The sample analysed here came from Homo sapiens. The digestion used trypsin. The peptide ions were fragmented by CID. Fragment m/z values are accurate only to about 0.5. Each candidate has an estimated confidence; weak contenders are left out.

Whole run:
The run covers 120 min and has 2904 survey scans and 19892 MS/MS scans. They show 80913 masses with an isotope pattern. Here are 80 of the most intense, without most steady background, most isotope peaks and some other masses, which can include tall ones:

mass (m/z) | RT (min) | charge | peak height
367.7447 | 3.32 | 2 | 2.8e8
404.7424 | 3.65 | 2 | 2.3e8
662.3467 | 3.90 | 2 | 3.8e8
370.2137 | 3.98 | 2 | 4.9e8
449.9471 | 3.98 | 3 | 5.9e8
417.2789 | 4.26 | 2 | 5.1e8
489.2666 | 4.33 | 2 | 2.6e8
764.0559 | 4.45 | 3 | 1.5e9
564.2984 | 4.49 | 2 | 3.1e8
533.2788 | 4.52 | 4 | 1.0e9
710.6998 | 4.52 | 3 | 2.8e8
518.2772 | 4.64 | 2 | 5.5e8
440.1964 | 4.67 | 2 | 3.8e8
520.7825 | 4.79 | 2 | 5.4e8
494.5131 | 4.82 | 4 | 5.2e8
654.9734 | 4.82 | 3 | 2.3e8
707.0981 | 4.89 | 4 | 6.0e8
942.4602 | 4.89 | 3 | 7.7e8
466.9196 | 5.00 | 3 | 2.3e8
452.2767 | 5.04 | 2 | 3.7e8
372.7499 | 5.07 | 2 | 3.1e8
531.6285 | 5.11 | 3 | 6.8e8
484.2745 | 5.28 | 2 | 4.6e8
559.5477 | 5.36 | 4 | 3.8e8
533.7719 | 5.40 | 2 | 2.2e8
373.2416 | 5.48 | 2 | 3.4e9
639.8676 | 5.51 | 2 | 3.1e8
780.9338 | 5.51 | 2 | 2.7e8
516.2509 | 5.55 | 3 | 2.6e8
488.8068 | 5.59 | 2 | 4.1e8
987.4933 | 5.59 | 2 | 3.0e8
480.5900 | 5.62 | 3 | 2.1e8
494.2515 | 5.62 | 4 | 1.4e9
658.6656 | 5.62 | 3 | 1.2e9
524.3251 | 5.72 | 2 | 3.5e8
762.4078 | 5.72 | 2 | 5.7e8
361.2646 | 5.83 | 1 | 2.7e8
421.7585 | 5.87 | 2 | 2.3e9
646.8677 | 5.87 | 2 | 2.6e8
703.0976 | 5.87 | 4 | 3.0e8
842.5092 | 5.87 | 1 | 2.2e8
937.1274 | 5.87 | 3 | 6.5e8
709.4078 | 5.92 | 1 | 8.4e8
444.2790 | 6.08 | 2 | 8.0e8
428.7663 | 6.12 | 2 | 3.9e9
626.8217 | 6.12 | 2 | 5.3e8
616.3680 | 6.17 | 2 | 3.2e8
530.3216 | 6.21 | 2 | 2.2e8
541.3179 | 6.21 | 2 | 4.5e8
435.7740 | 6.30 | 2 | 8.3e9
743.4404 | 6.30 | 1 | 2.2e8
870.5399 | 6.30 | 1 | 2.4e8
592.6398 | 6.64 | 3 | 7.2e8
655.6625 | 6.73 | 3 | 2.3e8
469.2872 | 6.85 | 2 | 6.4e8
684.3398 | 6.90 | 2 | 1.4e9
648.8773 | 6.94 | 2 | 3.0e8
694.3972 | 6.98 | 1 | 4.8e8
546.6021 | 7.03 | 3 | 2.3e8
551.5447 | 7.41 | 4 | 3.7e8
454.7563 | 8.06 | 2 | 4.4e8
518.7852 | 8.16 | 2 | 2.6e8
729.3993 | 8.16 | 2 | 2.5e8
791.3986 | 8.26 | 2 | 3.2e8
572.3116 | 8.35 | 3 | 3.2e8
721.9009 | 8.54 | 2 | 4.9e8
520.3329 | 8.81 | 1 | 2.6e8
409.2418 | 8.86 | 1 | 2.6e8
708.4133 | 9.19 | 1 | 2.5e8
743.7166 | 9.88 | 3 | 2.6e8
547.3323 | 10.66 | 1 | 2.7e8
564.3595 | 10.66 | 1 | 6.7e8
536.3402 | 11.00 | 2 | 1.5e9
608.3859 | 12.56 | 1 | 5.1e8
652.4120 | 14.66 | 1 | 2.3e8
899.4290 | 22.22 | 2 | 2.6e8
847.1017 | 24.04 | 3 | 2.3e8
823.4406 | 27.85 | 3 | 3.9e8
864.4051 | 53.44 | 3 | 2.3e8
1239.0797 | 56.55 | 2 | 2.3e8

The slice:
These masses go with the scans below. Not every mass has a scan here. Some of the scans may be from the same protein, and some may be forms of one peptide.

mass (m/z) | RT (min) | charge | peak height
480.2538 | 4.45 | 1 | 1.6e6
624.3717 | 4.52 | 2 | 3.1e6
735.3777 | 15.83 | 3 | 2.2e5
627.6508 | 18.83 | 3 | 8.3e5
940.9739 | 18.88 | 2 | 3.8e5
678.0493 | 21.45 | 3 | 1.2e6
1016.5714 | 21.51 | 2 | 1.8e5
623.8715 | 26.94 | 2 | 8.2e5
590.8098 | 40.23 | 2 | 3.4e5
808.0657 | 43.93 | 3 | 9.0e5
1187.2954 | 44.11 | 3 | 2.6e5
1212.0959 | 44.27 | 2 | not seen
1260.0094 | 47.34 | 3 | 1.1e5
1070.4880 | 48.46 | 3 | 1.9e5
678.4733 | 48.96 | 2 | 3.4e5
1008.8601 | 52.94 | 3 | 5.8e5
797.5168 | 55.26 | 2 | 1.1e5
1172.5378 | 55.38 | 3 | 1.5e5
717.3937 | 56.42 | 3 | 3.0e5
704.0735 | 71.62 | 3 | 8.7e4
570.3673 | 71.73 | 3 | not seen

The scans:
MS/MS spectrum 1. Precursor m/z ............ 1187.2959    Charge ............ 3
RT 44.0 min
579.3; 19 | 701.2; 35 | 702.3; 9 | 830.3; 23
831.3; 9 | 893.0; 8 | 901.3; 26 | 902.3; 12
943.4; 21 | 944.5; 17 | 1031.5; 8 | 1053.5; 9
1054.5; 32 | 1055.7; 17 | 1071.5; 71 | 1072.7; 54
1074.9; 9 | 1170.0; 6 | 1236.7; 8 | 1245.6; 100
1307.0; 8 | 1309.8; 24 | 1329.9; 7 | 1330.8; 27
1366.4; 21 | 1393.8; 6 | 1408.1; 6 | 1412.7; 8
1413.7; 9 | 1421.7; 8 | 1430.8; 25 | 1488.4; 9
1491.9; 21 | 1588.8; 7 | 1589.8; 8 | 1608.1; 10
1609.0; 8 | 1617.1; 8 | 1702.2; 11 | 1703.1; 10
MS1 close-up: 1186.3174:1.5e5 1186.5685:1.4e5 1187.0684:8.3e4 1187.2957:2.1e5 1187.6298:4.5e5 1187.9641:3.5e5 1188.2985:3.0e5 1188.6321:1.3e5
Peak labels: y5 579.3; y9 943.4; y10 +Q 1071.5; y13 +PED 1412.7; y24²⁺ 1329.9; b4 701.2; b5 +E 830.3; b6 +A 901.3; b14²⁺ 893.0; b16²⁺ +LY 1031.5; b17²⁺ +S 1074.9; b20²⁺ +PED 1245.6; y10-H2O 1053.5; y10-NH3 1054.5; b4 iso1 702.3; b5 iso1 831.3; b6 iso1 902.3; y10-NH3 iso1 1055.7; y10 iso1 1072.7; y13 iso1 1413.7
Plausible peptides:
1. [+229.1629]-VQEDEAPPRPPLPELYSPEDQPPAVPPLPR - good, 90%
From: a variant or close relative of Pleckstrin homology domain-containing family A member 7 (PLEKHA7, Q6IQ23)

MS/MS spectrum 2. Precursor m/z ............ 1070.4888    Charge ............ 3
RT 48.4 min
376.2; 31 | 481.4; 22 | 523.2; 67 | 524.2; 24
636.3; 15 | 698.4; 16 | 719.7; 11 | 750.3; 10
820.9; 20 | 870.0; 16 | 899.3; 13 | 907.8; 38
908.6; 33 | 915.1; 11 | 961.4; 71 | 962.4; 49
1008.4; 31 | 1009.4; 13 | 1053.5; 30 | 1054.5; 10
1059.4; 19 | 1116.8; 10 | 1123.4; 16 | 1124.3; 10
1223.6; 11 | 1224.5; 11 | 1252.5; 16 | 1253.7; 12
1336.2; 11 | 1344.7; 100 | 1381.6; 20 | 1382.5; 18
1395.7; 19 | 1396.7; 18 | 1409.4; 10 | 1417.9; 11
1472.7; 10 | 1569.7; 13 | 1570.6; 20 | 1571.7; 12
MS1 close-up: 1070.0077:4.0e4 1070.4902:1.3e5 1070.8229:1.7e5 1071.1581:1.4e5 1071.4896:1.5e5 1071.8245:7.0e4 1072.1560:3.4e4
Peak labels: y1 +K[+229.1629] 376.2; y2 +F 523.2; y3 +I 636.3; y4 +N 750.3; y6 +PN 961.4; y6²⁺ 481.4; y8 +FD 1223.6; y10 +GD 1395.7; y10²⁺ 698.4; y12²⁺ +NM 820.9; y14²⁺ +GM 915.1; y23²⁺ 1409.4; b7 1008.4; b8 +D 1123.4; b9 +E 1252.5; b10 +E 1381.6; b12 +GM 1569.7; b14²⁺ +NM 907.8; b23²⁺ 1417.9; b14-H2O²⁺ or b14-NH3²⁺ 899.3; y2 iso1 524.2; y6 iso1 962.4; b7 iso1 1009.4; b8 iso1 1124.3; b9 iso1 1253.7; b10 iso1 1382.5; y10 iso1 1396.7
Plausible peptides:
1. [+229.1629]-YDSGQDLDEEGMNMGDFDPNNIFK[+229.1629] - firm, 99%
From: DnaJ homolog subfamily C member 7 (DNAJC7, Q99615)

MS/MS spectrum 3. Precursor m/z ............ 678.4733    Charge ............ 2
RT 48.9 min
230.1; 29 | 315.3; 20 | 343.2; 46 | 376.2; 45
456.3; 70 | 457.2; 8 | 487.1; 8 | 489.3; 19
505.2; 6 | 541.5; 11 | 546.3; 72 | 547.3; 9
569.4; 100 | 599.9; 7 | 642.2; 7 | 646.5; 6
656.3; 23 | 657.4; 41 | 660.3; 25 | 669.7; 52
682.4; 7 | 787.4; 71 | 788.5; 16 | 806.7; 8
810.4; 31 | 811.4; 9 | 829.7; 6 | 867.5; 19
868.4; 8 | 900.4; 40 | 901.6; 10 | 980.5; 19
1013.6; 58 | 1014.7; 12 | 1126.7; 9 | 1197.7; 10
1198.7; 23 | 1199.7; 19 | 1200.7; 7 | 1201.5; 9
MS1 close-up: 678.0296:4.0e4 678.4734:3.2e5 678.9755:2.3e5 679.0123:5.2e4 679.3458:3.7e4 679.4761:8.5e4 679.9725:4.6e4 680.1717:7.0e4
Peak labels: y1 +K[+229.1629] 376.2; y2 +L 489.3; y3 +G 546.3; y5 +LQ 787.4; y6 +I 900.4; y7 +L 1013.6; b1 +[+229.1629]-I 343.2; b2 +L 456.3; b3 +I 569.4; b4 +L 682.4; b5 +Q 810.4; b6 +G 867.5; b7 +L 980.5; a1 315.3; prec-H2O²⁺ 669.7; b2 iso1 457.2; y3 iso1 547.3; y5 iso1 788.5; b5 iso1 811.4; b6 iso1 868.4; y6 iso1 901.6; y7 iso1 1014.7
Plausible peptides:
1. [+229.1629]-ILILQGLK[+229.1629] - firm, 99%
From: WD repeat-containing protein 3 (WDR3, Q9UNX4)

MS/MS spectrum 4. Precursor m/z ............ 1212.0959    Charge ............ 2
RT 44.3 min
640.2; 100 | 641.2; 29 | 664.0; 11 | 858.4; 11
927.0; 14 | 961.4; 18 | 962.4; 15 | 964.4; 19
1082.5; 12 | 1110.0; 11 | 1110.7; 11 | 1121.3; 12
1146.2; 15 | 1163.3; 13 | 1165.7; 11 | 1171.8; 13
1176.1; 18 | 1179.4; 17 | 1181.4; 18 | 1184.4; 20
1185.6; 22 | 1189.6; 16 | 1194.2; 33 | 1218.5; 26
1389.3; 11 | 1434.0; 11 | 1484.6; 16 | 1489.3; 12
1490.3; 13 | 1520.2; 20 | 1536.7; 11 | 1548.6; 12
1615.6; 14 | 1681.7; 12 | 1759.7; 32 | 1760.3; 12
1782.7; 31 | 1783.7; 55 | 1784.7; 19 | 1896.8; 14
Peak labels: y6 640.2; b7 961.4; b11 1389.3; b12 +F 1536.7; b14 +MD 1782.7; y6 iso1 641.2
Plausible peptides:
1. [+229.1629]-SPYSPAEEDALFMDLPTGPR as its M+1 isotope - fair, 70%
From: Pleckstrin homology domain-containing family A member 7 (PLEKHA7, Q6IQ23), if the peptide is right

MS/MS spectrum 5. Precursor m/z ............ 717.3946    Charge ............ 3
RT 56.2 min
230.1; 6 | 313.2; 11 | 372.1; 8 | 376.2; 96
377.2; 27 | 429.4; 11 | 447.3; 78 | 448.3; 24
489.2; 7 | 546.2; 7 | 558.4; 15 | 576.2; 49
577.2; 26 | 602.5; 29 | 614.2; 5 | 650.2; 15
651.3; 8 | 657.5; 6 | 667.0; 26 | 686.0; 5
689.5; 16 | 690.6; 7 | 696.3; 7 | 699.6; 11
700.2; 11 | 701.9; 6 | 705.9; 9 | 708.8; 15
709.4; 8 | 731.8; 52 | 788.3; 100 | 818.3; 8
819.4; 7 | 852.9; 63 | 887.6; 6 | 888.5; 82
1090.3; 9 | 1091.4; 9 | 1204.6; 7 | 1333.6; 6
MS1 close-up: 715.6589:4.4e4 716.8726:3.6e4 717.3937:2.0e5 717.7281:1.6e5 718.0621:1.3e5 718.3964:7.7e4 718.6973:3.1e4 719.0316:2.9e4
Peak labels: y1 +K[+229.1629] 376.2; y2 +A 447.3; y3 +E 576.2; y4 +I 689.5; y5 +E 818.3; b4 650.2; b7²⁺ +PET 489.2; b8 +L 1090.3; b8²⁺ 546.2; b9²⁺ +L 602.5; b10²⁺ +E 667.0; b11²⁺ +E 731.8; b12²⁺ +I 788.3; b13²⁺ +E 852.9; y2-H2O 429.4; y3-H2O 558.4; y1 iso1 377.2; y2 iso1 448.3; b4 iso1 651.3; y4 iso1 690.6
Plausible peptides:
1. [+229.1629]-MTSTPETLLEEIEAK[+229.1629] - firm, 99%
From: Regulator of nonsense transcripts 3B (UPF3B, Q9BZI7)

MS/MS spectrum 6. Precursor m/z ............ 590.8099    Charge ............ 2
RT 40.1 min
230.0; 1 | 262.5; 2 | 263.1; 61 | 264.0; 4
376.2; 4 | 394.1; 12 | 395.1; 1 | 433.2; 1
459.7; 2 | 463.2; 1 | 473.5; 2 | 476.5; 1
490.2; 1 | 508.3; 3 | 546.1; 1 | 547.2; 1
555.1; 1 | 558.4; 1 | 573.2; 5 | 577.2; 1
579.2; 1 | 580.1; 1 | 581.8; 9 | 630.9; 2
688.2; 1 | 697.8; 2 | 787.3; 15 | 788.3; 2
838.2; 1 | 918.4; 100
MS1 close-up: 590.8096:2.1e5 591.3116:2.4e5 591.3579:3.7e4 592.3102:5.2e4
Peak labels: y2 +PF 263.1; y3 +M 394.1; b5 787.3; b6 +M 918.4; y3-H2O 376.2; a3 573.2; prec-H2O²⁺ 581.8; y3 iso1 395.1; b5 iso1 788.3
Plausible peptides:
1. [+229.1629]-EELSVMPF - firm, 98%
From: High affinity cAMP-specific and IBMX-insensitive 3',5'-cyclic phosphodiesterase 8A (PDE8A, O60658)

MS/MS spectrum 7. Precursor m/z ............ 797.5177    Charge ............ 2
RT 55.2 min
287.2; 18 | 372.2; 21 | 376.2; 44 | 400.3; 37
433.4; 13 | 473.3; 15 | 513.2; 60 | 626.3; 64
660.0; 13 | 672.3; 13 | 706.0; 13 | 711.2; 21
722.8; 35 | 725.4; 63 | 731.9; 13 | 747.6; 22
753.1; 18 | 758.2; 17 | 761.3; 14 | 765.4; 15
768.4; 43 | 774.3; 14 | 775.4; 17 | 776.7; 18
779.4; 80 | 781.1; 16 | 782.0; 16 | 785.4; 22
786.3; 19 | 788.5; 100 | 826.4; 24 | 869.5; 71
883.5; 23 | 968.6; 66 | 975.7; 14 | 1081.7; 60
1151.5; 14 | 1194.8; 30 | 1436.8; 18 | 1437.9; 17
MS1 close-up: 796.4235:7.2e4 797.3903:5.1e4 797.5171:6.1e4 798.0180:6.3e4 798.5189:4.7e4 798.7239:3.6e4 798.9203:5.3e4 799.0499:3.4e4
Peak labels: y7 768.4; y8 +T 869.5; y9 +V 968.6; y10 +L 1081.7; y11 +L 1194.8; b1 +[+229.1629]-G 287.2; b2 +L 400.3; b3 +L 513.2; b4 +L 626.3; b5 +V 725.4; b6 +T 826.4; b7 +G 883.5; a2 372.2; prec-H2O²⁺ 788.5
Plausible peptides:
1. [+229.1629]-GLLLVTGPLVLNR - firm, 99%
From: Large ribosomal subunit protein eL6 (RPL6, Q02878)

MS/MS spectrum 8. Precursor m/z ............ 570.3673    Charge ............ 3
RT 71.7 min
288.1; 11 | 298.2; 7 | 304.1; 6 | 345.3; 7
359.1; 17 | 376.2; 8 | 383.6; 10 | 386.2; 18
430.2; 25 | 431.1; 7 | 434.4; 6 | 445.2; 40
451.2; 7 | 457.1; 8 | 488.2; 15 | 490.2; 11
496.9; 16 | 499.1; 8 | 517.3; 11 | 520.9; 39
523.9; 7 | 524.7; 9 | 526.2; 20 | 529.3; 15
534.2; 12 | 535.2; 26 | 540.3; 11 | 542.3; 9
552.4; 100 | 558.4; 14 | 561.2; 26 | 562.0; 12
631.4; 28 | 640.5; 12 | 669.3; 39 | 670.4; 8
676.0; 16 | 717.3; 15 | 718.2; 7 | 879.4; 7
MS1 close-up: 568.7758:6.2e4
Peak labels: y2 +LR 288.1; y3 +A 359.1; y4 +A 430.2; y5 +V 529.3; y7 +ST 717.3; y10²⁺ +PIL 520.9; b2 +[+229.1629]-VG 386.2; b5 +LAV 669.3; b7 +PI 879.4; b8²⁺ +L 496.9; b9²⁺ +S 540.3; b11²⁺ +TV 640.5; b12²⁺ +A 676.0; b11-H2O²⁺ 631.4; a4 542.3; y4 iso1 431.1; b5 iso1 670.4; y7 iso1 718.2
Plausible peptides:
1. [+229.1629]-VGLAVPILSTVAALR - firm, 99%
From: Ubiquitin carboxyl-terminal hydrolase 43 (USP43, Q70EL4)

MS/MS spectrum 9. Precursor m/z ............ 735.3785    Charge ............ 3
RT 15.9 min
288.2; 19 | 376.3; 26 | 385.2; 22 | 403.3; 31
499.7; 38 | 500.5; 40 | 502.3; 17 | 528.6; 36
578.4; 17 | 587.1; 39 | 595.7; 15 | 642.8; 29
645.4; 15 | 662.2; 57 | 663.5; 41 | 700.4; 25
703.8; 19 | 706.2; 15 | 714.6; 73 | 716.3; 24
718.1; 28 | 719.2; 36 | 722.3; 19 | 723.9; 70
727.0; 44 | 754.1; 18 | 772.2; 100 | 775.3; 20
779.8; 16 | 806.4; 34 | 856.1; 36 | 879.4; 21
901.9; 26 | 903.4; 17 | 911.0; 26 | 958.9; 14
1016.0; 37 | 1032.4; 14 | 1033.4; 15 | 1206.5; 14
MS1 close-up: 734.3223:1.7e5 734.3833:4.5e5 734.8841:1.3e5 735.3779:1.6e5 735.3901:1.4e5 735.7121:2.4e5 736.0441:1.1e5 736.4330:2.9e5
Peak labels: y2 +IR 288.2; y3 +D 403.3; y4 +V 502.3; y5 +C[+57.0215] 662.2; y6 +I 775.3; y7 +Q 903.4; y8 +E 1032.4; y11²⁺ +TGV 645.4; b10²⁺ 587.1; b13²⁺ +EQI 772.2; b15²⁺ +C[+57.0215]V 901.9; b16²⁺ +D 958.9; b17²⁺ +I 1016.0; y3-H2O 385.2; b9-H2O²⁺ 528.6; b12-H2O²⁺ 706.2
Plausible peptides:
1. [+229.1629]-SPQTNGTTGVEQIC[+57.0215]VDIR - good, 90%
From: Neuronal membrane glycoprotein M6-b (GPM6B, Q13491)

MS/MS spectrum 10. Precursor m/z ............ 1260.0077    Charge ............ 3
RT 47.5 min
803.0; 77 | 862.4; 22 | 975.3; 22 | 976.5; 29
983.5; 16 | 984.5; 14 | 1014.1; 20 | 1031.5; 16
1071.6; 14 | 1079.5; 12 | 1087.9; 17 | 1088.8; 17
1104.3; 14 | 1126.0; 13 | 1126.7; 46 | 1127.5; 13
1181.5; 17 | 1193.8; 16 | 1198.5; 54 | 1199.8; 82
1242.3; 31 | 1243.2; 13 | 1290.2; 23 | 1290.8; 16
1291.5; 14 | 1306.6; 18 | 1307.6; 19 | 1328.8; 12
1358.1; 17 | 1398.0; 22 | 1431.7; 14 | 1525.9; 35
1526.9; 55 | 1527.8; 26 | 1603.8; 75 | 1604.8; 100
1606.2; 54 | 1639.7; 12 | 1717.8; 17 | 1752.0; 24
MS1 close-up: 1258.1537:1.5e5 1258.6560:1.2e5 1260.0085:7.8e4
Peak labels: y8 1079.5; y10 +N[+0.9840]I 1307.6; y13 +PSI 1604.8; y13²⁺ 803.0; y14 +I 1717.8; y17²⁺ +PVL 1014.1; y19²⁺ +PQ 1126.7; y22²⁺ +PTE 1290.2; b7 983.5; b9 +SQ 1198.5; b12 +PTE 1525.9; y24²⁺ or b24-H2O²⁺ 1398.0
Plausible peptides:
1. [+229.1629]-EPEVTVVSQPTEPQPVLIPSIN[+0.9840]INSDSGENK[+229.1629] as its M+1 isotope - tentative, 50%
2. [+229.1629]-EPEVTVVSQPTEPQPVLIPSININ[+0.9840]SDSGENK[+229.1629] as its M+1 isotope - speculative, 20%
3. [+229.1629]-EPEVTVVSQPTEPQPVLIPSININSDSGEN[+0.9840]K[+229.1629] as its M+1 isotope - speculative, 15%
From: STE20-like serine/threonine-protein kinase (SLK, Q9H2G2)

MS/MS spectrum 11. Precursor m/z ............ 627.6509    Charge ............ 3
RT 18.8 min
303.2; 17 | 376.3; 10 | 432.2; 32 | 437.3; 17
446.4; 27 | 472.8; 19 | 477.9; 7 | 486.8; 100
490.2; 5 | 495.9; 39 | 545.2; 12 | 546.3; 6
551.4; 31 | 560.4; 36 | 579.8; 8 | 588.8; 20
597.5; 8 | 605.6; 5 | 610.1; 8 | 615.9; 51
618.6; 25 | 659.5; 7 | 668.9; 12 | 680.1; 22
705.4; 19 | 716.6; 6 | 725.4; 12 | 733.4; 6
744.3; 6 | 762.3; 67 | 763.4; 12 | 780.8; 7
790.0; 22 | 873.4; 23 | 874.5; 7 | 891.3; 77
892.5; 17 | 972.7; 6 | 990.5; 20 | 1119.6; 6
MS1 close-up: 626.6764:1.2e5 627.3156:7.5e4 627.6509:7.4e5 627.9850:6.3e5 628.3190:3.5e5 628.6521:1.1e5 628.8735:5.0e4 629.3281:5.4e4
Peak labels: y2 +QR 303.2; y3 +E 432.2; y4 +L 545.2; y5 +C[+57.0215] 705.4; y6 +G 762.3; y7²⁺ +E 446.4; b2 +[+229.1629]-FL 490.2; b4 +QD 733.4; b8 1119.6; b8²⁺ 560.4; b9²⁺ +G 588.8; b10²⁺ +C[+57.0215] 668.9; b11²⁺ +L 725.4; b12²⁺ +E 790.0; b8-H2O²⁺ 551.4; b9-H2O²⁺ 579.8; b12-H2O²⁺ 780.8; b7-H2O²⁺ or y8-H2O²⁺ 486.8; y8²⁺ or b7²⁺ 495.9; b6-H2O or y7-H2O 873.4; y7 or b6 891.3; b7 or y8 990.5; y6 iso1 763.4
Plausible peptides:
1. [+229.1629]-FLQDGTVEGC[+57.0215]LEQR - firm, 99%
From: C2 domain-containing protein 5 (C2CD5, Q86YS7)

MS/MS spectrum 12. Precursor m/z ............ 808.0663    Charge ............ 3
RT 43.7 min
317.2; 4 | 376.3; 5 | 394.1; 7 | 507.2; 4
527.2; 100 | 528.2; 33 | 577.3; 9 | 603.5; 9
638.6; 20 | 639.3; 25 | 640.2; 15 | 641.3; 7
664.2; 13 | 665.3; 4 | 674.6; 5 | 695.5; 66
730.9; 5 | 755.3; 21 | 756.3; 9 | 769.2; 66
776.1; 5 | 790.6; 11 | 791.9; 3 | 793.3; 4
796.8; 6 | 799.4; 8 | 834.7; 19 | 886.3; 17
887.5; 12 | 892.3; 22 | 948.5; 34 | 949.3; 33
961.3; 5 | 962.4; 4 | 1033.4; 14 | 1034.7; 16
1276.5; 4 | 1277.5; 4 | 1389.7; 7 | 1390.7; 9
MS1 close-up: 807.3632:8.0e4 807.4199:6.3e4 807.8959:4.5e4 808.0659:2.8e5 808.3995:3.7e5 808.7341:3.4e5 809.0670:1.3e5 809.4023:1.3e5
Peak labels: y5 527.2; y7 +DL 755.3; y8 +M 886.3; y9 +F 1033.4; b1 +[+229.1629]-S 317.2; b3 +PY 577.3; b4 +S 664.2; b7 +PAE 961.3; b10 +EDA 1276.5; b10²⁺ 638.6; b11 +L 1389.7; b11²⁺ 695.5; b12²⁺ +F 769.2; b13²⁺ +M 834.7; b14²⁺ +D 892.3; b15²⁺ +L 948.5; y5 iso1 528.2; b4 iso1 665.3; y7 iso1 756.3; y8 iso1 887.5; b7 iso1 962.4; b10 iso1 1277.5
Plausible peptides:
1. [+229.1629]-SPYSPAEEDALFMDLPTGPR - firm, 99%
From: Pleckstrin homology domain-containing family A member 7 (PLEKHA7, Q6IQ23)

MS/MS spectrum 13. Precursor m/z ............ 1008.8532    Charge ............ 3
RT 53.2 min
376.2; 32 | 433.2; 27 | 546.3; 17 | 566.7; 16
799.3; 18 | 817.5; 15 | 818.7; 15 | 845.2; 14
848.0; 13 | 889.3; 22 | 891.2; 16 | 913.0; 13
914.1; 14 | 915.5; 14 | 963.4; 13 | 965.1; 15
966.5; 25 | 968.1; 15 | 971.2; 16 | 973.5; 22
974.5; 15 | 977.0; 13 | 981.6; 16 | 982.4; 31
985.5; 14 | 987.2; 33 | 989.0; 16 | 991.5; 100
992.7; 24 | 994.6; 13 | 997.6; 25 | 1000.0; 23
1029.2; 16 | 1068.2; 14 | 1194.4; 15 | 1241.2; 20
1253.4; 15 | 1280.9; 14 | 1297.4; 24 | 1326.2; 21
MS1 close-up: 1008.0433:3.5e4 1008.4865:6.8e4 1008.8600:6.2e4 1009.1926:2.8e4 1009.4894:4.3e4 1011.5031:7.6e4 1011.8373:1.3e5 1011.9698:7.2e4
Peak labels: y1 +K[+229.1629] 376.2; y2 +G 433.2; y3 +I 546.3; y6 +GEL 845.2; y10 1280.9; y7-NH3 915.5
Plausible peptides:
1. [+229.1629]-FIQYAN[+0.9840]PAFETTMGYQSGELIGK[+229.1629] - speculative, 30%
2. [+229.1629]-FIQYANPAFETTMGYQ[+0.9840]SGELIGK[+229.1629] - speculative, 25%
3. [+229.1629]-FIQ[+0.9840]YANPAFETTMGYQSGELIGK[+229.1629] - speculative, 10%
4. [+229.1629]-FIQYANPAFETTMGYQSGELIGK[+229.1629] as its M+1 isotope - speculative, 5%
From: High affinity cAMP-specific and IBMX-insensitive 3',5'-cyclic phosphodiesterase 8A (PDE8A, O60658), if the peptide is right

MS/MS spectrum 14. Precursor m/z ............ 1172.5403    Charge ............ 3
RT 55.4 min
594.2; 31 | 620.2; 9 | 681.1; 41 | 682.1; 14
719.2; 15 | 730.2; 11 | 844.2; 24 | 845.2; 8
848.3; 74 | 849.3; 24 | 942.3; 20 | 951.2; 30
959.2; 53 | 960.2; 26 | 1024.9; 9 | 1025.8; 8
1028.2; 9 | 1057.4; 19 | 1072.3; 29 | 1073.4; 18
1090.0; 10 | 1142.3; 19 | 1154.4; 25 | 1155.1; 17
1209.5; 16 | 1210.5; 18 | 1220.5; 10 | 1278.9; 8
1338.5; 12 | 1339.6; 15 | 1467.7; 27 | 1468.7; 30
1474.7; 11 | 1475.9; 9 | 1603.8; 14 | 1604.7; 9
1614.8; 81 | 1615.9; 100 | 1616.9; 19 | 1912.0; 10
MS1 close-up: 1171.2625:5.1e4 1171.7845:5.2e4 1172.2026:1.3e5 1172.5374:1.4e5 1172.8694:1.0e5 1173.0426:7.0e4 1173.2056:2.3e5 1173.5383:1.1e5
Peak labels: y4 594.2; y5 +S 681.1; y6 +Y 844.2; y7 +D 959.2; y8 +L 1072.3; y12 1474.7; y13 +E 1603.8; y16²⁺ +PSL 951.2; y17²⁺ +F 1024.9; b4 719.2; b5 +E 848.3; b8 +PTY 1209.5; b9 +E 1338.5; b10 +E 1467.7; b11 +F 1614.8; b14 +PSL 1912.0; b20²⁺ 1278.9; y5 iso1 682.1; y6 iso1 845.2; b5 iso1 849.3; y7 iso1 960.2; y8 iso1 1073.4; b10 iso1 1468.7; y12 iso1 1475.9; y13 iso1 1604.7; b11 iso1 1615.9
Plausible peptides:
1. [+229.1629]-NVEFEPTYEEFPSLESDSLLDYSC[+57.0215]MQR as its M+1 isotope - firm, 98%
From: V-type proton ATPase 116 kDa subunit a 2 (ATP6V0A2, Q9Y487)

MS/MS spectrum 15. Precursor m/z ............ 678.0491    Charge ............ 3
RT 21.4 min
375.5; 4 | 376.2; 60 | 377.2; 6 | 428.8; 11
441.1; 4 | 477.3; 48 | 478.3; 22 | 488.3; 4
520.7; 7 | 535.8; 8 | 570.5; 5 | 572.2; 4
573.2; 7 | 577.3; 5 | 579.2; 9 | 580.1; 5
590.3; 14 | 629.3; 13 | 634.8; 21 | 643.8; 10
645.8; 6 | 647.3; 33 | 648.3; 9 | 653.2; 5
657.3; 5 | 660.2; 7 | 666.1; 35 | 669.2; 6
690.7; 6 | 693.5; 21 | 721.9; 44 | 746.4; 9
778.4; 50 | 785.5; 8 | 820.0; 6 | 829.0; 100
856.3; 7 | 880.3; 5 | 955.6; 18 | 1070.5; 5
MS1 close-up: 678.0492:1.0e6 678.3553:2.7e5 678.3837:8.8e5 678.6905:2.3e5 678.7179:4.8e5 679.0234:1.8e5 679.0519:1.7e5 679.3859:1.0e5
Peak labels: y1 +K[+229.1629] 376.2; y2 +T 477.3; y3 +L 590.3; y4 +G 647.3; y5 +V 746.4; b4 657.3; b5 +Q 785.5; b6 +A 856.3; b6²⁺ 428.8; b7 +V 955.6; b8 +D 1070.5; b8²⁺ 535.8; b9²⁺ +S 579.2; b10²⁺ +E 643.8; b11²⁺ +V 693.5; b12²⁺ +G 721.9; b13²⁺ +L 778.4; b14²⁺ +T 829.0; b10-H2O²⁺ 634.8; b14-H2O²⁺ 820.0; a4 or y4-H2O 629.3; y1 iso1 377.2; y4 iso1 648.3
Plausible peptides:
1. [+229.1629]-EANIQAVDSEVGLTK[+229.1629] - firm, 99%
From: STE20-like serine/threonine-protein kinase (SLK, Q9H2G2)

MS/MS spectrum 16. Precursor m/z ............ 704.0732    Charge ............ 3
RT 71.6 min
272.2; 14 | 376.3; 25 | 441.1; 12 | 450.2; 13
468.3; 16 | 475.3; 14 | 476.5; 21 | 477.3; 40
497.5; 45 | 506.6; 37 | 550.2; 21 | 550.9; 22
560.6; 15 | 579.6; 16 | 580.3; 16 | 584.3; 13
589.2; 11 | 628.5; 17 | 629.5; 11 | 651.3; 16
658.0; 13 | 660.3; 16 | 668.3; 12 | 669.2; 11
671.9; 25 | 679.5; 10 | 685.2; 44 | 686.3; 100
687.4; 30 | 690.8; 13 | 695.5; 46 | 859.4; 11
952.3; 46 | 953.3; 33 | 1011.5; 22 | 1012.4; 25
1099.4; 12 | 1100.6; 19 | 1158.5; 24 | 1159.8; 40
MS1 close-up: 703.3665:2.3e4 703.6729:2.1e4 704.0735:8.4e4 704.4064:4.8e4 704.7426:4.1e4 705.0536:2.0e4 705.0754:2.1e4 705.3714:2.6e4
Peak labels: y2 +PR 272.2; y4 +PV 468.3; y6 +GC[+57.0215] 685.2; y9 +PGI 952.3; y9²⁺ 476.5; y10 +F 1099.4; y10²⁺ 550.2; b3 +[+229.1629]-LQI 584.3; b7 1011.5; b8 +F 1158.5; b8²⁺ 579.6; b9²⁺ +P 628.5; y4-H2O 450.2; y6-NH3 668.3; b4-H2O 679.5; y9 iso1 953.3
Plausible peptides:
1. [+229.1629]-LQILNSIFPGIGC[+57.0215]PVPR - good, 90%
From: E3 ubiquitin-protein ligase MARCHF5 (MARCHF5, Q9NX47)

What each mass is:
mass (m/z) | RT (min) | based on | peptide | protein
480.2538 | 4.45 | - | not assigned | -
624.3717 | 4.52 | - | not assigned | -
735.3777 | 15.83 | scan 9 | [+229.1629]-SPQTNGTTGVEQIC[+57.0215]VDIR | GPM6B
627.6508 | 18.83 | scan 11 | [+229.1629]-FLQDGTVEGC[+57.0215]LEQR | C2CD5
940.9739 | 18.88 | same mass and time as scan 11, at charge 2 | [+229.1629]-FLQDGTVEGC[+57.0215]LEQR | C2CD5
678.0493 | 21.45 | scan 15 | [+229.1629]-EANIQAVDSEVGLTK[+229.1629] | SLK
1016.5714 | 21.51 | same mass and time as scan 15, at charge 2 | [+229.1629]-EANIQAVDSEVGLTK[+229.1629] | SLK
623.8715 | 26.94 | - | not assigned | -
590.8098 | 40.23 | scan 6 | [+229.1629]-EELSVMPF | PDE8A
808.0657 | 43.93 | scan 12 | [+229.1629]-SPYSPAEEDALFMDLPTGPR | PLEKHA7
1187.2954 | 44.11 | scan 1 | [+229.1629]-VQEDEAPPRPPLPELYSPEDQPPAVPPLPR | a variant or close relative of PLEKHA7
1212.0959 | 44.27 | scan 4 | [+229.1629]-SPYSPAEEDALFMDLPTGPR as its M+1 isotope (uncertain) | PLEKHA7, if the peptide is right
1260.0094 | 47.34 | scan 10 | [+229.1629]-EPEVTVVSQPTEPQPVLIPSIN[+0.9840]INSDSGENK[+229.1629] as its M+1 isotope (uncertain) | SLK
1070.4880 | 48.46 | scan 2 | [+229.1629]-YDSGQDLDEEGMNMGDFDPNNIFK[+229.1629] | DNAJC7
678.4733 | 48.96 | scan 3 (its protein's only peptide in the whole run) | [+229.1629]-ILILQGLK[+229.1629] | WDR3 (rests on one peptide)
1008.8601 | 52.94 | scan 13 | [+229.1629]-FIQYAN[+0.9840]PAFETTMGYQSGELIGK[+229.1629] (only a guess) | PDE8A, if the peptide is right
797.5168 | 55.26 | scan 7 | [+229.1629]-GLLLVTGPLVLNR | RPL6
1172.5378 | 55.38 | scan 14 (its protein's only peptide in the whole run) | [+229.1629]-NVEFEPTYEEFPSLESDSLLDYSC[+57.0215]MQR as its M+1 isotope | ATP6V0A2 (rests on one peptide)
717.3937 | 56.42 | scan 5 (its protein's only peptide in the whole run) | [+229.1629]-MTSTPETLLEEIEAK[+229.1629] | UPF3B (rests on one peptide)
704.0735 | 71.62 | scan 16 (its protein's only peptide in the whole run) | [+229.1629]-LQILNSIFPGIGC[+57.0215]PVPR | MARCHF5 (rests on one peptide)
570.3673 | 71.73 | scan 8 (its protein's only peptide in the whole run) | [+229.1629]-VGLAVPILSTVAALR | USP43 (rests on one peptide)

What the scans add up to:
- Scans 1 and 12: 2 peptides of Pleckstrin homology domain-containing family A member 7 (PLEKHA7, Q6IQ23) or of its close relatives. Scan 4 may belong here too.
- Scans 10 and 15: 2 peptides of STE20-like serine/threonine-protein kinase (SLK, Q9H2G2). These scans cover residues 510-524 and 693-723 of its 1235 residues.